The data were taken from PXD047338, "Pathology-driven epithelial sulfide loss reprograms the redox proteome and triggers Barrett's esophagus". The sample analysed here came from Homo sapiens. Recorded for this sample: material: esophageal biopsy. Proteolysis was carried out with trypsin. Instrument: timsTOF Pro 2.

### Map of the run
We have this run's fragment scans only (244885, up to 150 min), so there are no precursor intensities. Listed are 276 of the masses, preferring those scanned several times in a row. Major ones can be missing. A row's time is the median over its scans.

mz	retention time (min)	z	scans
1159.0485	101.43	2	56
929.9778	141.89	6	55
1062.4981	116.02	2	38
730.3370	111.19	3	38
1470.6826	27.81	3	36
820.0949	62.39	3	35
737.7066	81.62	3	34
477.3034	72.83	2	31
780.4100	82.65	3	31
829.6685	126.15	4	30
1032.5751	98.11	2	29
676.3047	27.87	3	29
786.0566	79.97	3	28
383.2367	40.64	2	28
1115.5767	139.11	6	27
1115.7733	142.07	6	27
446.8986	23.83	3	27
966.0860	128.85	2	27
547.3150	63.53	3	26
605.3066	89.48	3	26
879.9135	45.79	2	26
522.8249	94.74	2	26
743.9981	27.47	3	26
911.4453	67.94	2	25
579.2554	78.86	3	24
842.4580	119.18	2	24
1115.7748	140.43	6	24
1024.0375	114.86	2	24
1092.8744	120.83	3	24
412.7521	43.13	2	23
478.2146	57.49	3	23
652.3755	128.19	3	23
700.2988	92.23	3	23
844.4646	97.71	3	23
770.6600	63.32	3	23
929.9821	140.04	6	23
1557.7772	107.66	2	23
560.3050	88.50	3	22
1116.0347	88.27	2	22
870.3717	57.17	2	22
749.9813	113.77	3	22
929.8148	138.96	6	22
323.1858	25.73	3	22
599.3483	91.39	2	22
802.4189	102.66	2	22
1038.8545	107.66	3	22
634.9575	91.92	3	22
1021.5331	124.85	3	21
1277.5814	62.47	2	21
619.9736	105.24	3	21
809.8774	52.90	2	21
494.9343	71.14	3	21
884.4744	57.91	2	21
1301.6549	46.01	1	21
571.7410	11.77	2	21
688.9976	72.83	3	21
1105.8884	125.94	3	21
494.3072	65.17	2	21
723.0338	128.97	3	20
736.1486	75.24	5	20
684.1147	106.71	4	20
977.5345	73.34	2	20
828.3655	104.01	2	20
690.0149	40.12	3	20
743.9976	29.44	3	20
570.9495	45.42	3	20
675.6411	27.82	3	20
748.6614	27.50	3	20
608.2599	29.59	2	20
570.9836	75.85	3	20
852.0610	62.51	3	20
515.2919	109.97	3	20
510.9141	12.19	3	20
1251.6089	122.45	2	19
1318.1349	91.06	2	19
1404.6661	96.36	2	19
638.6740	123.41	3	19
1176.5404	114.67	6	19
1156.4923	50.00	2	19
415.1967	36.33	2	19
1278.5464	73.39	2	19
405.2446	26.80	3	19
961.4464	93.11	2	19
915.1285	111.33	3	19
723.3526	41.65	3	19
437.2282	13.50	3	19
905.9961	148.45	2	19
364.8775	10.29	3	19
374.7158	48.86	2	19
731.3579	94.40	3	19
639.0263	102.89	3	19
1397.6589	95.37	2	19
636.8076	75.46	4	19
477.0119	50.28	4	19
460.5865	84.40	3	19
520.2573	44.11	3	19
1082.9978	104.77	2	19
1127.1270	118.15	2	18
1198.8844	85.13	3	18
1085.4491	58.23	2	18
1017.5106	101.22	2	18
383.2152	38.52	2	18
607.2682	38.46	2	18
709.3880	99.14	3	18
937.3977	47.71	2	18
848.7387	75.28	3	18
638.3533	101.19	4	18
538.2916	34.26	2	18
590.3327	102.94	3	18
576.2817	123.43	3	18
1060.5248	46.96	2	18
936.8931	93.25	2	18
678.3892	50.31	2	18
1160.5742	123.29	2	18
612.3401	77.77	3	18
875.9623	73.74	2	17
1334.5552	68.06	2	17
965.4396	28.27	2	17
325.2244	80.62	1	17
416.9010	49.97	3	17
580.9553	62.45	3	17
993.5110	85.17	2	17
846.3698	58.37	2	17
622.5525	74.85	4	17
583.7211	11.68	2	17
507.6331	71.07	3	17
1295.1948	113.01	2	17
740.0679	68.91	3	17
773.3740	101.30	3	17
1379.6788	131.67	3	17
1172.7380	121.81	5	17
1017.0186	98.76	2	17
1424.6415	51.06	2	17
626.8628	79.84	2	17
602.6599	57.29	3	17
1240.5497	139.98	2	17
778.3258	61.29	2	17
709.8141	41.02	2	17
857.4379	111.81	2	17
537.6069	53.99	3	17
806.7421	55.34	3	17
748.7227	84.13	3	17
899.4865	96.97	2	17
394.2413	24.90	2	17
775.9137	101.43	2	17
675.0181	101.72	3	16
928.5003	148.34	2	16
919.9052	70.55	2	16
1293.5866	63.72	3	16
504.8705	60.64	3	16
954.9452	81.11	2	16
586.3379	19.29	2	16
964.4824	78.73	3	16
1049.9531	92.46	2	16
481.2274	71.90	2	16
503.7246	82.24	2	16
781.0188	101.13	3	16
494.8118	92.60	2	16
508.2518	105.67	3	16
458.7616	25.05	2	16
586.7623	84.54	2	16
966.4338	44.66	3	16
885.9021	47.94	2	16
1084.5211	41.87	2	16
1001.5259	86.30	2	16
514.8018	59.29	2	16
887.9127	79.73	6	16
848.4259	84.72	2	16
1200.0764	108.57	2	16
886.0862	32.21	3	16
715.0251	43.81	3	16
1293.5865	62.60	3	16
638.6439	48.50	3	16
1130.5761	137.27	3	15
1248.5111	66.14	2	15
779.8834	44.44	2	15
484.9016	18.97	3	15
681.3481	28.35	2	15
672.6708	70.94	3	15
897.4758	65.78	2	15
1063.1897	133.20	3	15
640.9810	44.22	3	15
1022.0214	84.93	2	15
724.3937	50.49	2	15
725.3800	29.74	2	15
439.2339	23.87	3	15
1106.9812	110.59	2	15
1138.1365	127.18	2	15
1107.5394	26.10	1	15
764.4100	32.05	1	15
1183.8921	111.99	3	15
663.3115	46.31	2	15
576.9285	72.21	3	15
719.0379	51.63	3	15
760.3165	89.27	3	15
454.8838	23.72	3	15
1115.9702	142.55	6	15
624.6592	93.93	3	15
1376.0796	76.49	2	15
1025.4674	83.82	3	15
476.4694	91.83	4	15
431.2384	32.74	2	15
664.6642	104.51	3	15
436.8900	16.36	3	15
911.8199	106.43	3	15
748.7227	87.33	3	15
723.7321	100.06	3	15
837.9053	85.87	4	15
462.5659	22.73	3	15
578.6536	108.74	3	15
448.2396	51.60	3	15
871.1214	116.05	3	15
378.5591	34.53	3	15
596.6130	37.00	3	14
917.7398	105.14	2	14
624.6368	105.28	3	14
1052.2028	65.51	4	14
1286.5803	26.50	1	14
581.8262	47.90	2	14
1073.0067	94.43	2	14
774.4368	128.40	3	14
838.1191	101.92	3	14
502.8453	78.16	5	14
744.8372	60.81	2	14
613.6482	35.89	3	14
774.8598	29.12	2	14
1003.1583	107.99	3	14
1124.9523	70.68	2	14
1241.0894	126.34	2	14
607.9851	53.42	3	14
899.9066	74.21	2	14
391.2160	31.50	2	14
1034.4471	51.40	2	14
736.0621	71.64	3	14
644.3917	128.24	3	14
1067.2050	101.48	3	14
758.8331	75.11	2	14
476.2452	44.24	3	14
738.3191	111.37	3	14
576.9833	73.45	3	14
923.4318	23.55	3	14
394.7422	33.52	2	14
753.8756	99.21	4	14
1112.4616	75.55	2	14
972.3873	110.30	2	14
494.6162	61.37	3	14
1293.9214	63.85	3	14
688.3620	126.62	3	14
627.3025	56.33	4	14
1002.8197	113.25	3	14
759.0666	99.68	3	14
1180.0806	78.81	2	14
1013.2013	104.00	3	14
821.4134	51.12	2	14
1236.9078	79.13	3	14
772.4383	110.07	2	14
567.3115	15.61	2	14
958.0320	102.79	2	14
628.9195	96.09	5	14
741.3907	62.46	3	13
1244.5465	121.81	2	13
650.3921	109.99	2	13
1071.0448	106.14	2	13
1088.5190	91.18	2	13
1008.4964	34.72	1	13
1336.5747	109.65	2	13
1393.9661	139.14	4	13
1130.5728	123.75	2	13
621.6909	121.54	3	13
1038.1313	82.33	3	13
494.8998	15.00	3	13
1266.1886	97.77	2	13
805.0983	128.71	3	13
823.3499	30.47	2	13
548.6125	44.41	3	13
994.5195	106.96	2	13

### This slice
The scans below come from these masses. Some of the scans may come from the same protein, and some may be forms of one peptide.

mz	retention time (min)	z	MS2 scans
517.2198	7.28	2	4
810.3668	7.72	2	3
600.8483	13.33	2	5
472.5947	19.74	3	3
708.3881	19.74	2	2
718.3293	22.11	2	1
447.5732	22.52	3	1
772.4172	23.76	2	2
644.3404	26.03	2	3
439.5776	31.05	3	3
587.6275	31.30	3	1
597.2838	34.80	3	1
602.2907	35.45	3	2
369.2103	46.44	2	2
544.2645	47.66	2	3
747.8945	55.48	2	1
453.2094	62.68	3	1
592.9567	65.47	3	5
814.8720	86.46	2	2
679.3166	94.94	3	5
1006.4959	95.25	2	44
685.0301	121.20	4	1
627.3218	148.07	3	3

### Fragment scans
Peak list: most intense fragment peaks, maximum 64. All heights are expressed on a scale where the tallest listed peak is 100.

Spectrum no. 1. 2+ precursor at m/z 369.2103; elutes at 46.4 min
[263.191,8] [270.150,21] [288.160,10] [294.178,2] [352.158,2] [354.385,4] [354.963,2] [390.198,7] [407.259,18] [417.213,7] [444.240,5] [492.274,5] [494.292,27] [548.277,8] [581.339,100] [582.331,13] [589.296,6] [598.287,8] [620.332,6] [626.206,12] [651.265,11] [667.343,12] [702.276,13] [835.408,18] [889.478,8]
Putative peptide: GVSSLFK (very high)
Protein: Guanylate-binding protein 6 (GBP6, Q6ZN66)
Annotation: y4+ 494.292, y3+ 407.259, b5+ 444.240, y2+ 294.178

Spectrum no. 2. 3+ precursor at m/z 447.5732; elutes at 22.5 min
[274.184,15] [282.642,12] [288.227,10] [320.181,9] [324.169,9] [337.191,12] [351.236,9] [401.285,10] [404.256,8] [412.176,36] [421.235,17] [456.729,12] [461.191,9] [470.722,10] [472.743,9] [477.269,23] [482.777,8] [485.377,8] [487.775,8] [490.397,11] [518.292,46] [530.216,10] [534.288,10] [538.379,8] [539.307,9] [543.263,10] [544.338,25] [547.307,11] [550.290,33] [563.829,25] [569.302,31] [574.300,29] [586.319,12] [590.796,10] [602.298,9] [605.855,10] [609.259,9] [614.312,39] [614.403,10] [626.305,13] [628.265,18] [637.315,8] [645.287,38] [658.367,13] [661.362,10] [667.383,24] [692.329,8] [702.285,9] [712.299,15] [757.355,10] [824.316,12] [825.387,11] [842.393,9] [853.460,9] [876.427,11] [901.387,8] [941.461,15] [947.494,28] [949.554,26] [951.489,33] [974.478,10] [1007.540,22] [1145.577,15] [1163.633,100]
Putative peptide: LQM(ox)EREHLLR (high)
Protein: Guanylate-binding protein 6 (GBP6, Q6ZN66)
Annotation: y9++ 614.312, y8++ 550.290, y5+ 667.383, b7-CH4SO+ 876.427, y3+ 401.285, b7++ 470.722

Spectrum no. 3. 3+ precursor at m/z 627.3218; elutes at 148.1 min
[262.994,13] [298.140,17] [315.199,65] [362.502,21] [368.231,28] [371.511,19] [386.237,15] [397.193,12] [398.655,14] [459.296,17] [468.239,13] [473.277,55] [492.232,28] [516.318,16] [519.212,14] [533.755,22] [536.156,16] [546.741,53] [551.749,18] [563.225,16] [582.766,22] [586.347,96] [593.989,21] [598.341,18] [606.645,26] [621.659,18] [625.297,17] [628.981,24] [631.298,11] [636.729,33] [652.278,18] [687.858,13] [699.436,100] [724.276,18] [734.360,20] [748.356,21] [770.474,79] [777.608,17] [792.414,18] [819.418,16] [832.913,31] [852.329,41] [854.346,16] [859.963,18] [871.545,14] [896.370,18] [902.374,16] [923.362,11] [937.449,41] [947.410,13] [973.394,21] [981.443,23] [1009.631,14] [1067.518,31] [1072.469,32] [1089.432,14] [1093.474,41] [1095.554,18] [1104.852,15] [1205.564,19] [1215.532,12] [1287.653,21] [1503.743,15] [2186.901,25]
Putative peptide: TLDNLADELTAILSAPAK and an aluminium ion in place of three protons (+23.958 Da), position not fixed by the fragments (low)
Protein: Guanylate-binding protein 6 (GBP6, Q6ZN66), if the peptide is right
Annotation: y7+ 699.436, y6+ 586.347, y8+ 770.474, y3+ 315.199, y5+ 473.277, b10-NH3+ 1093.474, b8+ 896.370, precursor-NH3+++ 621.659, b6+ 652.278, y4+ 386.237

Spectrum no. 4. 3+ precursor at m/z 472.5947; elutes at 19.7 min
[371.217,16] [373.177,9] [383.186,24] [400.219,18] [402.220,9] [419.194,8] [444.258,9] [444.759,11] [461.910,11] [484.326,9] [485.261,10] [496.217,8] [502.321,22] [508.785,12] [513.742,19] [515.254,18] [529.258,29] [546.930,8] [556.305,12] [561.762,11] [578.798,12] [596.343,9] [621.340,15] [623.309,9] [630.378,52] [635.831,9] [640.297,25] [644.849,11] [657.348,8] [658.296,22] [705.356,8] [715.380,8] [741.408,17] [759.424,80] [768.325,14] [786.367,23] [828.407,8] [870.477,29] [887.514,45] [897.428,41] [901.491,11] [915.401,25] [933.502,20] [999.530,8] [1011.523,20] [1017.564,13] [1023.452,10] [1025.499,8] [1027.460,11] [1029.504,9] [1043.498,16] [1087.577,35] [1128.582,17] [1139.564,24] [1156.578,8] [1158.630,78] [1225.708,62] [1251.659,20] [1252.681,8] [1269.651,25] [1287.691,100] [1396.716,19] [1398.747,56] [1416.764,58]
Putative peptide: KEAAEKEQELLK (very high)
Protein: Guanylate-binding protein 6 (GBP6, Q6ZN66)
Annotation: y11+ 1287.691, y6+ 759.424, y10+ 1158.630, y5+ 630.378, y7+ 887.514, b8-NH3+ 897.428, y9+ 1087.577, y7-NH3+ 870.477, b5+ 529.258, b11+ 1269.651, b10-NH3+ 1139.564, b4-NH3+ 383.186, y4+ 502.321, b11-H2O+ 1251.659, b9-NH3++ 513.742, b4+ 400.219, y6-H2O+ 741.408, a10+ 1128.582, y6-H2O++ 371.217, b9+ 1043.498, b10++ 578.798, y8++ 508.785, y11-NH3++ 635.831, y7++ 444.258, b6+ 657.348, y8-NH3+ 999.530, b10+ 1156.578, b9-H2O+ 1025.499

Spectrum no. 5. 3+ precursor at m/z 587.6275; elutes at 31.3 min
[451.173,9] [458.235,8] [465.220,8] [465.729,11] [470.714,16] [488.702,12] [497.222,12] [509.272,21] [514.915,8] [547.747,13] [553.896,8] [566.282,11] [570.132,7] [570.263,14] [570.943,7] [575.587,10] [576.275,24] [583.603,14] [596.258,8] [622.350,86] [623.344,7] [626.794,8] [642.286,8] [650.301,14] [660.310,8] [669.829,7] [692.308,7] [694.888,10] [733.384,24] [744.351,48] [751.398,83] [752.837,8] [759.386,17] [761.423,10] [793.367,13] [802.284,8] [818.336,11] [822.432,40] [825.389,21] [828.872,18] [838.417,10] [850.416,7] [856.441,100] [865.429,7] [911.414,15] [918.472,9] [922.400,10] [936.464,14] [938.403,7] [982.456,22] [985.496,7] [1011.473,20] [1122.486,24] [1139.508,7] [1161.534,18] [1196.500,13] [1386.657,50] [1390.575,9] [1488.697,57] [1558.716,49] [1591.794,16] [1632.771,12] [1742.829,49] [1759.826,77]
Putative peptide: KKYEEM(ox)NAEISQFK (high)
Protein: Guanylate-binding protein 6 (GBP6, Q6ZN66)
Annotation: y5+ 622.350, y6+ 751.398, y7+ 822.432, y6-H2O+ 733.384, b9-NH3+ 1122.486, b6+ 825.389, y4+ 509.272, y8+ 936.464, b9++ 570.263, b8-NH3++ 497.222, y13+ 1632.771, b7-NH3+ 922.400, y8-H2O+ 918.472, b10++ 626.794, y12++ 752.837, b9+ 1139.508

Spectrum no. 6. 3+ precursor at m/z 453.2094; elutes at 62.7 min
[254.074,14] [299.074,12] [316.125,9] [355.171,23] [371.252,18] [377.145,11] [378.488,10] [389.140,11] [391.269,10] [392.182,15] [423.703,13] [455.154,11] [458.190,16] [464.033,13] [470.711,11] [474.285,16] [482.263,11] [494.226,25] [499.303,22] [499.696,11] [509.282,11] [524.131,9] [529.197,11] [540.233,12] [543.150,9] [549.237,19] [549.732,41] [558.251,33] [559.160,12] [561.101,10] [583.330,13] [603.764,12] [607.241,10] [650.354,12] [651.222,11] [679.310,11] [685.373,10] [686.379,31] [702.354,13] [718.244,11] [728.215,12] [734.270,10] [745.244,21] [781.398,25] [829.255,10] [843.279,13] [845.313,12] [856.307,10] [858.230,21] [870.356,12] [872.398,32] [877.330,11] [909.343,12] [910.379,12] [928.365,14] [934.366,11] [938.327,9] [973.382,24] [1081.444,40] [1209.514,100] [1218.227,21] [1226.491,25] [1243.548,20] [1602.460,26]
Putative peptide: IEQDYWQVPR plus an aluminium ion in place of three protons (+23.958 Da), site not determined (very low)
Protein: Guanylate-binding protein 6 (GBP6, Q6ZN66), if the peptide is right
Annotation: y8-NH3++ 549.732, y8++ 558.251, y7++ 494.226, y4+ 499.303, y8-H2O++ 549.237, y4-NH3+ 482.263, precursor++ 679.310, y5+ 685.373

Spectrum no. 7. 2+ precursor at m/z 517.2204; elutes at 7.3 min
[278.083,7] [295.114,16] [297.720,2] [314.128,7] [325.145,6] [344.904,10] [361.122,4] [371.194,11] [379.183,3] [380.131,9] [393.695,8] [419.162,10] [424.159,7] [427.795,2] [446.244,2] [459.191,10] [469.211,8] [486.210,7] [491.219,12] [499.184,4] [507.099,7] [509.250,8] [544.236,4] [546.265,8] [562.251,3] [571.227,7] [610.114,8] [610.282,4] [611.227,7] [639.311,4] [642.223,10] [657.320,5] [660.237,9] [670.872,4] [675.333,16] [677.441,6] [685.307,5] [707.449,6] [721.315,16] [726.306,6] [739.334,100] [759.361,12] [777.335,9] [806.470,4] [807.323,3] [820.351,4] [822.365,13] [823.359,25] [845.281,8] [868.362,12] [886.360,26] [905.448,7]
Putative peptide: FM(ox)ETTM(ox)NK (high)
Protein: Guanylate-binding protein 6 (GBP6, Q6ZN66)
Annotation: y6+ 739.334, y7+ 886.360, y6-H2O+ 721.315, b2+ 295.114, y6-CH4SO+ 675.333, y7-H2O+ 868.362, y4-H2O+ 491.219, y4+ 509.250, b3+ 424.159, y5+ 610.282, b5-CH4SO+ 562.251

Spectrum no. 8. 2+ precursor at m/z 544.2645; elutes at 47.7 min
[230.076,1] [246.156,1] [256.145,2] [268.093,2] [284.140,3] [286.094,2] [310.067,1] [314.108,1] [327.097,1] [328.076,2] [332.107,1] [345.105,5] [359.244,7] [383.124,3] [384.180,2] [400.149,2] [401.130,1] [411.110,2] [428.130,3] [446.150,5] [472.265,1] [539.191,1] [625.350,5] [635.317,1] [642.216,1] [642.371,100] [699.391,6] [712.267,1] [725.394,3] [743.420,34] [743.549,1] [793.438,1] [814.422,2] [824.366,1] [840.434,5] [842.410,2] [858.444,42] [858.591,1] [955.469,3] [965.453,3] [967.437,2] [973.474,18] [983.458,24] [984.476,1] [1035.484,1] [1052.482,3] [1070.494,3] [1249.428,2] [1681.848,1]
Putative peptide: NDDTPWIAR (very high)
Protein: Guanylate-binding protein 6 (GBP6, Q6ZN66)
Annotation: y5+ 642.371, y7+ 858.444, y6+ 743.420, y8+ 973.474, y3+ 359.244, b4+ 446.150, y5-NH3+ 625.350, b3+ 345.105, y7-H2O+ 840.434, internal PW 284.140, y8-H2O+ 955.469, internal PW-CO 256.145, b3-NH3+ 328.076, y2+ 246.156, b6-NH3+ 712.267, internal DDT 332.107, b7-H2O+ 824.366, b2+ 230.076, b3-H2O+ 327.097

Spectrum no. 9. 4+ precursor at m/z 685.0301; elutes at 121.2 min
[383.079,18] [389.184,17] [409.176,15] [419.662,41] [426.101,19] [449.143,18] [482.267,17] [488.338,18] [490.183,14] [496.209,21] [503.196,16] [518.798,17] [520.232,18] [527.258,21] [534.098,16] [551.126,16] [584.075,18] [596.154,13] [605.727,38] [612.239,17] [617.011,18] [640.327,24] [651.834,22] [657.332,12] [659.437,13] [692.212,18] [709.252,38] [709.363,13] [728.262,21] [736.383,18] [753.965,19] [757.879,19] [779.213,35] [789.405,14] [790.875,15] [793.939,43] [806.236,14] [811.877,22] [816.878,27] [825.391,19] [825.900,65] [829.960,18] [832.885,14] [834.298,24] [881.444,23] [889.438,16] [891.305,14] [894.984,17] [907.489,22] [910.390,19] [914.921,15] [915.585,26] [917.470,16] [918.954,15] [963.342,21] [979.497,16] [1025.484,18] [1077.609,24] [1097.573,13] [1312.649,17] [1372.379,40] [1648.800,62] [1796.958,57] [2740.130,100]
Putative peptide: unidentified

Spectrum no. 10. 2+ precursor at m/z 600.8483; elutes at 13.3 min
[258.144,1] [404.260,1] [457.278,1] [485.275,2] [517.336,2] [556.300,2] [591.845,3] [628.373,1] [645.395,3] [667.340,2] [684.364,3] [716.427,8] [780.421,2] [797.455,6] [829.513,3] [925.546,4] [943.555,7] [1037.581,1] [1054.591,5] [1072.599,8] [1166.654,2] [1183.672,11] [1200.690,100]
Putative peptide: KENIAQLKEK (very high)
Protein: Guanylate-binding protein 6 (GBP6, Q6ZN66)
Annotation: precursor+ 1200.690, y6+ 716.427, y9+ 1072.599, y8+ 943.555, b7+ 797.455, b9+ 1054.591, b8+ 925.546, y5+ 645.395, precursor-H2O++ 591.845, y7+ 829.513, b6+ 684.364, y4+ 517.336, b4+ 485.275, b5+ 556.300, b6-NH3+ 667.340, b7-NH3+ 780.421, b2+ 258.144, b9-NH3+ 1037.581, a4+ 457.278, y5-NH3+ 628.373

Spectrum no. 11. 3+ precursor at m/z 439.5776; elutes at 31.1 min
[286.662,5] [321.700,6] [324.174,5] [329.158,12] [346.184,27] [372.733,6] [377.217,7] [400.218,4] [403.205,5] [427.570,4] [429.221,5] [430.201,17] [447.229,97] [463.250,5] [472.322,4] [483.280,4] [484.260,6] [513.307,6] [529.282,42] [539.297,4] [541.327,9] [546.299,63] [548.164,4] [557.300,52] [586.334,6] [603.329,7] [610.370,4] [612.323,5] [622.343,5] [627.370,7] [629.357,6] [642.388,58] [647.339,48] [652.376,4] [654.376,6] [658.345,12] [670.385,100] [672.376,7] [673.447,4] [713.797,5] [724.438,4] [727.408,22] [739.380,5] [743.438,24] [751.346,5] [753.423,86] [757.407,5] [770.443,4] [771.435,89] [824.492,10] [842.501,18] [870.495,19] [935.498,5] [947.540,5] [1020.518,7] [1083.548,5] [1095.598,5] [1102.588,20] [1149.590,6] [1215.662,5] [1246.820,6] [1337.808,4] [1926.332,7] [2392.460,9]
Putative peptide: TLREGITVTGNR (very high)
Protein: Guanylate-binding protein 6 (GBP6, Q6ZN66)
Annotation: b6+ 670.385, y4+ 447.229, b7+ 771.435, b7-H2O+ 753.423, y5+ 546.299, a6+ 642.388, b5+ 557.300, y6+ 647.339, y3+ 346.184, a7+ 743.438, y10+ 1102.588, b8+ 870.495, a8+ 842.501, y4-NH3+ 430.201, y3-NH3+ 329.158, b7-H2O++ 377.217, y6++ 324.174, y11+ 1215.662, y4-H2O+ 429.221, b5-H2O+ 539.297, y8-H2O++ 400.218, b6-H2O+ 652.376

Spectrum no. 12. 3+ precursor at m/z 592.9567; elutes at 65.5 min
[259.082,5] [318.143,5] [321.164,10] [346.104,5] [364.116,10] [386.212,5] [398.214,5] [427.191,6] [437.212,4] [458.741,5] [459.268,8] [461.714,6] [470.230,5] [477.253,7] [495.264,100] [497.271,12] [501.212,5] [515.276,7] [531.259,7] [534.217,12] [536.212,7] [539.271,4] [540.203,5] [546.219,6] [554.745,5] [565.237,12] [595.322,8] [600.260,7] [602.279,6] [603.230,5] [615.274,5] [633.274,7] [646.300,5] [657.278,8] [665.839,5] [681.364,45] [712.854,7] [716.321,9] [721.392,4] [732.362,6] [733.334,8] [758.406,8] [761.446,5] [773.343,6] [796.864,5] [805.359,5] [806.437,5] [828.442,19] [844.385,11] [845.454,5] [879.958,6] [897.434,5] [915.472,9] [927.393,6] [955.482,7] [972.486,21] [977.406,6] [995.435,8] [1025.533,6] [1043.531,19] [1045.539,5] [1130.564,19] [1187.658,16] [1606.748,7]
Putative peptide: GLM(ox)ESISAGSFSVPGGHK (very high)
Protein: Guanylate-binding protein 6 (GBP6, Q6ZN66)
Annotation: y5+ 495.264, y7+ 681.364, y10+ 972.486, y11+ 1043.531, y12+ 1130.564, y8+ 828.442, b5+ 534.217, b9-H2O+ 844.385, internal M(ox)ES 364.116, y9+ 915.472, b7-H2O+ 716.321, y16+ 1606.748, y10-NH3+ 955.482, y11-H2O+ 1025.533, b3+ 318.143, internal M(ox)ES-H2O 346.104, y14++ 665.839, y4+ 398.214

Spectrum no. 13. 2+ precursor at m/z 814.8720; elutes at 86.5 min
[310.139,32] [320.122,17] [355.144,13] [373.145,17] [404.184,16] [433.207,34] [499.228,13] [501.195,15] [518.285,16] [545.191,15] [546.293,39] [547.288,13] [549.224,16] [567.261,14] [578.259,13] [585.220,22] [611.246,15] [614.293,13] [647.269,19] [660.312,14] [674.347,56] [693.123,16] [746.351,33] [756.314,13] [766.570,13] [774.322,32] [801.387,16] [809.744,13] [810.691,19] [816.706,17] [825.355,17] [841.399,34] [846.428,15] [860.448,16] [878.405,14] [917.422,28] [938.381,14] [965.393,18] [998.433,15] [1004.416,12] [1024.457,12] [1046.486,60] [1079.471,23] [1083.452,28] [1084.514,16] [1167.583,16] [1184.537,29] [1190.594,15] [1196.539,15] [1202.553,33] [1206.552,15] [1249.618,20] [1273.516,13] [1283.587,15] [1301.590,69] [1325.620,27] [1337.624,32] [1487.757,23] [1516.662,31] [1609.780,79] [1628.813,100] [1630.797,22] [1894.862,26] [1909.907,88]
Putative peptide: GDFLLQNEESSVQY (very high)
Protein: Guanylate-binding protein 6 (GBP6, Q6ZN66)
Annotation: b12-H2O+ 1301.590, b9+ 1046.486, b6+ 674.347, b5+ 546.293, b4+ 433.207, y2+ 310.139, b8+ 917.422, y9+ 1083.452, b3+ 320.122, y10+ 1196.539, internal QNEE 501.195, y8-NH3+ 938.381

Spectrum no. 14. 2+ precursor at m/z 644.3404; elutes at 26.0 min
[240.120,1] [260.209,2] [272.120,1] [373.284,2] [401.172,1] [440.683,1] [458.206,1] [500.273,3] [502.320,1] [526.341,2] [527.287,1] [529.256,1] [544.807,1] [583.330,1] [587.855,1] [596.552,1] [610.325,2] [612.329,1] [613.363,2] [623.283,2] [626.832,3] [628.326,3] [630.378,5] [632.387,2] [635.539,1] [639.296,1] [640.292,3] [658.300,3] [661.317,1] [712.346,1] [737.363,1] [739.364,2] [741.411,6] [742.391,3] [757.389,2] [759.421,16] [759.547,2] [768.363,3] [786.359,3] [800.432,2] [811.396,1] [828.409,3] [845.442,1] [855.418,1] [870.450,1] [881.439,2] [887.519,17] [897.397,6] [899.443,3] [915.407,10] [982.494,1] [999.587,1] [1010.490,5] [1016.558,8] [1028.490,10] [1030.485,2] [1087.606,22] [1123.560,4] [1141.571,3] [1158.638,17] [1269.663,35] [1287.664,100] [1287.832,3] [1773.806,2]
Relative to scan 4, this peptide measures about 128.10 Da lighter. Shared peaks include scan 4's y4+, y5+, y6+, y7+ and y10+. Shifted by that mass: that scan's b4+ to 272.120 (b3+ here), b5+ to 401.172 (b4+ here), b6+ to 529.256 (b5+ here), b9+ to 915.407 (b8+ here), b10+ to 1028.490 (b9+ here).
Putative peptide: EAAEKEQELLK (very high)
Protein: Guanylate-binding protein 6 (GBP6, Q6ZN66)
Annotation: y9+ 1087.606, y7+ 887.519, y10+ 1158.638, y6+ 759.421, b9+ 1028.490, b8+ 915.407, y8+ 1016.558, y6-H2O+ 741.411, b8-H2O+ 897.397, y5+ 630.378, b9-H2O+ 1010.490, b10-H2O+ 1123.560, b6+ 658.300, b6-H2O+ 640.292, y8-NH3++ 500.273, b7-H2O+ 768.363, y6-NH3+ 742.391, b10+ 1141.571, b7+ 786.359, y5-NH3+ 613.363, y3+ 373.284, b3+ 272.120, b4+ 401.172, b8++ 458.206, y4+ 502.320, b5+ 529.256

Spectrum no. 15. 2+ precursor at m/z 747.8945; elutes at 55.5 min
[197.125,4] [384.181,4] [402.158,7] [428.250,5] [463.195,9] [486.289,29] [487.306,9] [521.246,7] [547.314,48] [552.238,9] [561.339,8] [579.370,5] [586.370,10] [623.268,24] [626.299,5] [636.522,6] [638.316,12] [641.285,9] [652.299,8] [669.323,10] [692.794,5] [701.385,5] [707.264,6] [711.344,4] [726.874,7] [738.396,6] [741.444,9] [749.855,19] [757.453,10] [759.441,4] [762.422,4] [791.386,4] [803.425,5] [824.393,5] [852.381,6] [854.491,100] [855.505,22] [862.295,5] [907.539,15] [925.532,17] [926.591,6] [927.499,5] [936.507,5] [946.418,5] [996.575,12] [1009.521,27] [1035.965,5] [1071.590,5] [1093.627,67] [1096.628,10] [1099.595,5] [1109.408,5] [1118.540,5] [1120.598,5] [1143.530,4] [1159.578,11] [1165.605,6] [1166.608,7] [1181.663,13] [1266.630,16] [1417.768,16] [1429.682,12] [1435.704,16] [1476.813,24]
Putative peptide: EGAGSPAAPGTLPLEK (high)
Protein: Transcription factor SOX-15 (SOX15, O60248)
Annotation: y8+ 854.491, y11+ 1093.627, y11++ 547.314, y4+ 486.289, b8-H2O+ 623.268, y9+ 925.532, y9-H2O+ 907.539, y10+ 996.575, y7+ 757.453, b7-H2O+ 552.238, b8+ 641.285, b5+ 402.158

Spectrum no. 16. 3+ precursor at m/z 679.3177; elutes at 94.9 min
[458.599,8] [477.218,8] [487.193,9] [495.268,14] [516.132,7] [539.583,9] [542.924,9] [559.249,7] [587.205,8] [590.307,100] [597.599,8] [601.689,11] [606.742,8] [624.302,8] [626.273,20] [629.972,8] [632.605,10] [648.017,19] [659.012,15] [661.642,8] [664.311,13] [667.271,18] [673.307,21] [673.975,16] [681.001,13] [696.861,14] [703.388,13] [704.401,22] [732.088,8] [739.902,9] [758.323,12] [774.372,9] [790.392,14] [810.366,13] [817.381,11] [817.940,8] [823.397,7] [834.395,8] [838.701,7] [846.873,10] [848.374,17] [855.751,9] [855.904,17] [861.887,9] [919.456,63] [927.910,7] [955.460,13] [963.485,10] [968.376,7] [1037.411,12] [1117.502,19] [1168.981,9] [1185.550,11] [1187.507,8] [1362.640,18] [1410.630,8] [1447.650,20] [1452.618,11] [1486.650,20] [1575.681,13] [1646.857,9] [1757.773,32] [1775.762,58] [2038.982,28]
Putative peptide: FLESQM(ox)VIEESILQSDK and an aluminium ion in place of three protons (+23.958 Da), position not fixed by the fragments (low)
Protein: Guanylate-binding protein 6 (GBP6, Q6ZN66), if the peptide is right
Annotation: y5+ 590.307, y8+ 919.456, y15+ 1775.762, b15-NH3+ 1757.773, precursor-H2O+++ 673.307, y6+ 703.388, y10+ 1185.550, y4+ 477.218

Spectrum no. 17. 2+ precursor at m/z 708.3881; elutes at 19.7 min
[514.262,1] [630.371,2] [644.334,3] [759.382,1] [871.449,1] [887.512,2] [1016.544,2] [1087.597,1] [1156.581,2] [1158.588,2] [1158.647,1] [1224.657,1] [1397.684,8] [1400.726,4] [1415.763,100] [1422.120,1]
The same neutral mass as scan 4, in a different charge state and at about the same time. Recurring here: that scan's b10+, y5+, y7+, y9+ and y10+.
Putative peptide: KEAAEKEQELLK (high)
Protein: Guanylate-binding protein 6 (GBP6, Q6ZN66)
Annotation: precursor+ 1415.763, y11++ 644.334, y7+ 887.512, b10+ 1156.581, y8+ 1016.544, y5+ 630.371, y10+ 1158.647, y9+ 1087.597

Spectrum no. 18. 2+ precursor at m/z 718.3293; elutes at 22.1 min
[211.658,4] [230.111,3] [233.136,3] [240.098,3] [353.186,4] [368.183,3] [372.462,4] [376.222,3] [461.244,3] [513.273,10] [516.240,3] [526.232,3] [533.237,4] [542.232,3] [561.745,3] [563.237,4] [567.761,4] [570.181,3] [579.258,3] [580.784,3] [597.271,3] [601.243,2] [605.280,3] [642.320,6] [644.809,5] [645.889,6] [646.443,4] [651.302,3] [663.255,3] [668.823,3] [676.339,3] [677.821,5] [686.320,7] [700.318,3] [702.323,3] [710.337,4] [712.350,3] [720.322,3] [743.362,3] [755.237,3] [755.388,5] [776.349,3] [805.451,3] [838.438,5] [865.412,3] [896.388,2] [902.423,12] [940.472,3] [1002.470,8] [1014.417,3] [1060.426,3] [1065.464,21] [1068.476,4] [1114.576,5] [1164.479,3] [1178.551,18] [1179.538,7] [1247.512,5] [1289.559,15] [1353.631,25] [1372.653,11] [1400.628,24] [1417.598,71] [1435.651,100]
Putative peptide: EQIM(diox)M(ox)LEHTQK (high)
Protein: Guanylate-binding protein 6 (GBP6, Q6ZN66)
Annotation: precursor+ 1435.651, y8+ 1065.464, y9+ 1178.551, b10+ 1289.559, y7+ 902.423, y4+ 513.273, y5+ 642.320, y7-CH4SO+ 838.438, y10-H2O++ 644.809, y8++ 533.237, b3-H2O+ 353.186, b2-H2O+ 240.098, b5-H2O+ 663.255, y9-H2O++ 580.784, b8+ 1060.426, a2+ 230.111, y3+ 376.222

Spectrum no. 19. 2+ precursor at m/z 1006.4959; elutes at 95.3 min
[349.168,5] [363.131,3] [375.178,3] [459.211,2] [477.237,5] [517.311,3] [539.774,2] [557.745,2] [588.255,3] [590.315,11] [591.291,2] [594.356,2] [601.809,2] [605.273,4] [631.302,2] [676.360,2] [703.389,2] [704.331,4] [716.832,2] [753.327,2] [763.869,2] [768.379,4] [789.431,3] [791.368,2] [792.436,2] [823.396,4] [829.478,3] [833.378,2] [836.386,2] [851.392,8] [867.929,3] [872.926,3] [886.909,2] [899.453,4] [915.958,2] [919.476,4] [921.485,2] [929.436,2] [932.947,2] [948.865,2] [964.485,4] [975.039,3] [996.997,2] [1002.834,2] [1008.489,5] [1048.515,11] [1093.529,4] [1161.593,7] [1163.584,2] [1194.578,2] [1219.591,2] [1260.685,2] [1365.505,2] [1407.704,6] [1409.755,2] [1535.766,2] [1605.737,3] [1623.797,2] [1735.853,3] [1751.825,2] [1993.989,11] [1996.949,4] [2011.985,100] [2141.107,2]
Putative peptide: FLESQM(ox)VIEESILQSDK (very high)
Protein: Guanylate-binding protein 6 (GBP6, Q6ZN66)
Annotation: precursor+ 2011.985, y9+ 1048.515, y5+ 590.315, b7+ 851.392, y10+ 1161.593, y12+ 1407.704, y3+ 349.168, b4+ 477.237, b9+ 1093.529, y8+ 919.476, a7+ 823.396, b8+ 964.485, y13++ 768.379, b5-NH3+ 588.255, y14-NH3+ 1605.737, internal SQM(ox) 363.131, y15+ 1751.825, y16++ 932.947, b13+ 1535.766, y4-H2O+ 459.211, b7-H2O+ 833.378, y6+ 703.389, y11+ 1260.685

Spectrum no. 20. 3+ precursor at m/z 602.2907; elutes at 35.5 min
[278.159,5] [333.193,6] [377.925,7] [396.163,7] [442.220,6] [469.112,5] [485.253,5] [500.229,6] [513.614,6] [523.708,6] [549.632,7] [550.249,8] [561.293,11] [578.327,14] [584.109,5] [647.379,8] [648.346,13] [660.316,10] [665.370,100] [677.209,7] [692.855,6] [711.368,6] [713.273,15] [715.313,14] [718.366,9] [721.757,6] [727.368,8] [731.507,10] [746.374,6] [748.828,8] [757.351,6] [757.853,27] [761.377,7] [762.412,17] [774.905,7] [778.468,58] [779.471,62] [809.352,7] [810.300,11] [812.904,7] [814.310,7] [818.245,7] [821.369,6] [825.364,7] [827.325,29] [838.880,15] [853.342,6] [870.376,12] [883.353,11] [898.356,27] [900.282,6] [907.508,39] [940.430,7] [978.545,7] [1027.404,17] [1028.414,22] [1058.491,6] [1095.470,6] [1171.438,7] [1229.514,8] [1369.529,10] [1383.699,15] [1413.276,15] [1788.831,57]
Putative peptide: KYEEM(diox)NAEISQFKR (high)
Protein: Guanylate-binding protein 6 (GBP6, Q6ZN66)
Annotation: y5+ 665.370, y6+ 778.468, y7+ 907.508, b6+ 827.325, b7+ 898.356, b8+ iso1 1028.414, b8+ 1027.404, b5+ 713.273, y13++ 838.880, y5-NH3+ 648.346, b6-NH3+ 810.300, y12-NH3++ 748.828, b4+ 550.249, y8+ 978.545, y5++ 333.193, y12++ 757.351

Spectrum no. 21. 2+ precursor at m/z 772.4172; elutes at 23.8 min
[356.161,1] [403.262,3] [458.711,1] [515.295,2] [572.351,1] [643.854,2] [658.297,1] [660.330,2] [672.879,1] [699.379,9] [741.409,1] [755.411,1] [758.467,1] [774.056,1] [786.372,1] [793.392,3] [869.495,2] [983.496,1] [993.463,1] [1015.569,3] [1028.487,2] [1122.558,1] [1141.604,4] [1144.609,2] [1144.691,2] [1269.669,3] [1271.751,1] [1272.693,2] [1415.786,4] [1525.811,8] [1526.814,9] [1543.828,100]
Against scan 14, this peptide measures about 256.15 Da heavier. The peaks in common include scan 14's b6+, b7+ and b9+. Moved by the same mass: scan 14's y4+ to 758.467 (y6+ here), y6+ to 1015.569 (y8+ here), y8+ to 1272.693 (y10+ here).
Putative peptide: EAAEKEQELLKQK (very high)
Protein: Guanylate-binding protein 6 (GBP6, Q6ZN66)
Annotation: precursor+ 1543.828, b12++ 699.379, y8+ 1015.569, b11+ 1269.669, y3+ 403.262, y10+ 1272.693, y7-NH3+ 869.495, b9+ 1028.487, y6+ 758.467, b7+ 786.372, b6+ 658.297, y9++ 572.351

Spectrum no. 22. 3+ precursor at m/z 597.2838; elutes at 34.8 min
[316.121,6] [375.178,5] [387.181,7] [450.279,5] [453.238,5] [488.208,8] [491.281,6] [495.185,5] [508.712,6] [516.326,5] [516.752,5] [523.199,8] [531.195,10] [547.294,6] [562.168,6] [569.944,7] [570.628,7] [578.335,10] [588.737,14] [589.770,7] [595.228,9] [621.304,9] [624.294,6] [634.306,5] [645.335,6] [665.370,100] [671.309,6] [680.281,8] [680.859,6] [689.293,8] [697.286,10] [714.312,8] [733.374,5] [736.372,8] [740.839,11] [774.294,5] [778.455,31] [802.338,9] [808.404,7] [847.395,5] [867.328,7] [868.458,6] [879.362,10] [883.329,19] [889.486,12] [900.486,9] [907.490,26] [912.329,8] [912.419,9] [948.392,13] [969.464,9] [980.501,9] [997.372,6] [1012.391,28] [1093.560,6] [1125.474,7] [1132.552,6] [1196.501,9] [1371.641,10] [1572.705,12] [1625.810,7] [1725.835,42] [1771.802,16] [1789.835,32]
Compared with scan 20, this peptide measures about 15.02 Da lighter. The peaks in common include scan 20's y5+, y6+ and y7+. Shifted by that mass: that scan's b8+ to 1012.391.
Putative peptide: KYEEM(ox)N(deam)AEISQFKR (high)
Protein: Guanylate-binding protein 6 (GBP6, Q6ZN66)
Annotation: y5+ 665.370, precursor+ 1789.835, y6+ 778.455, b8+ 1012.391, y7+ 907.490, b8-CH4SO+ 948.392, y7-H2O+ 889.486, y12-H2O++ 740.839, b5+ 697.286, y4+ 578.335, b9+ 1125.474, y9+ 1093.560, y3+ 450.279

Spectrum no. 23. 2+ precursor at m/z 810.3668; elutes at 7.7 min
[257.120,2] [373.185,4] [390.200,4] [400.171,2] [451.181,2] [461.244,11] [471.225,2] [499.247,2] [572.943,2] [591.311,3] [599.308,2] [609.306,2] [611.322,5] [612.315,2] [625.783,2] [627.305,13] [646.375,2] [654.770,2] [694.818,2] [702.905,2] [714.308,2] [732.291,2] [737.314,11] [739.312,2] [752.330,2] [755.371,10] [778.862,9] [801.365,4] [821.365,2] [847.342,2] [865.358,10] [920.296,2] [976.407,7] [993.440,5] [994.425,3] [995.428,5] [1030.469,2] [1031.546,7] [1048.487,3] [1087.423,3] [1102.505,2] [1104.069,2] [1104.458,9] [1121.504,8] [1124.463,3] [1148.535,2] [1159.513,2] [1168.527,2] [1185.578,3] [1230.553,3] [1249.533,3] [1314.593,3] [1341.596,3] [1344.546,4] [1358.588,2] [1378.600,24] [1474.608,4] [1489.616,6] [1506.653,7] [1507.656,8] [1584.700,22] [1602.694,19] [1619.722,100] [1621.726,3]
Putative peptide: LQEQQQQM(ox)EAQDK (very high)
Protein: Guanylate-binding protein 6 (GBP6, Q6ZN66)
Annotation: y11+ 1378.600, b5+ 627.305, y6+ 737.314, y4+ 461.244, y7+ 865.358, b6+ 755.371, y9-NH3+ 1104.458, y9+ 1121.504, y12+ iso1 1507.656, y12+ 1506.653, y8-NH3+ 976.407, y12-NH3+ 1489.616, y8+ 993.440, precursor-H2O++ 801.365, y3+ 390.200, y10+ 1249.533, y11-CH4SO+ 1314.593, b10+ 1230.553, b11-NH3+ 1341.596, b8+ 1030.469, b5-H2O+ 609.306, b9+ 1159.513, b11+ 1358.588, b4+ 499.247

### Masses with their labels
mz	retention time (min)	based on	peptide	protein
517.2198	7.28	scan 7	FM(ox)ETTM(ox)NK	GBP6
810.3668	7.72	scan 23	LQEQQQQM(ox)EAQDK	GBP6
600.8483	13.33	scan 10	KENIAQLKEK	GBP6
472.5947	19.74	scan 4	KEAAEKEQELLK	GBP6
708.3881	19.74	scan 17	KEAAEKEQELLK	GBP6
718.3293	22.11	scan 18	EQIM(diox)M(ox)LEHTQK	GBP6
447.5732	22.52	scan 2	LQM(ox)EREHLLR	GBP6
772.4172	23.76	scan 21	EAAEKEQELLKQK	GBP6
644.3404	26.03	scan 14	EAAEKEQELLK	GBP6
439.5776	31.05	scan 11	TLREGITVTGNR	GBP6
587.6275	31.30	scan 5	KKYEEM(ox)NAEISQFK	GBP6
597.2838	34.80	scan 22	KYEEM(ox)N(deam)AEISQFKR	GBP6
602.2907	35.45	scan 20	KYEEM(diox)NAEISQFKR	GBP6
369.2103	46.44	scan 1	GVSSLFK	GBP6
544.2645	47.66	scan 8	NDDTPWIAR	GBP6
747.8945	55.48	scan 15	EGAGSPAAPGTLPLEK	SOX15
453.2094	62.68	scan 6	IEQDYWQVPR, carrying an aluminium ion in place of three protons (+23.958 Da) at an undetermined site (only a guess)	GBP6, if the peptide is right
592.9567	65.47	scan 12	GLM(ox)ESISAGSFSVPGGHK	GBP6
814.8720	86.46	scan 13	GDFLLQNEESSVQY	GBP6
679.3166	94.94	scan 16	FLESQM(ox)VIEESILQSDK with an aluminium ion in place of three protons (+23.958 Da) (unlocalised) (only a guess)	GBP6, if the peptide is right
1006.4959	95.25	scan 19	FLESQM(ox)VIEESILQSDK	GBP6
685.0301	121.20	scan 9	unknown	-
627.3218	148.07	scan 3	TLDNLADELTAILSAPAK with an aluminium ion in place of three protons (+23.958 Da) (unlocalised) (only a guess)	GBP6, if the peptide is right

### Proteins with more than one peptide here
- Scans 1, 2, 4, 5, 7, 8, 10, 11, 12, 13, 14, 17, 18, 19, 20, 21, 22 and 23: 16 peptides of Guanylate-binding protein 6 (GBP6, Q6ZN66). These scans cover residues 280-291, 383-390, 392-405, 416-433, 463-479, 495-521, 524-554, 566-580, 587-595 and 621-627 of its 633 residues. Scans 3, 6 and 16 may belong here too.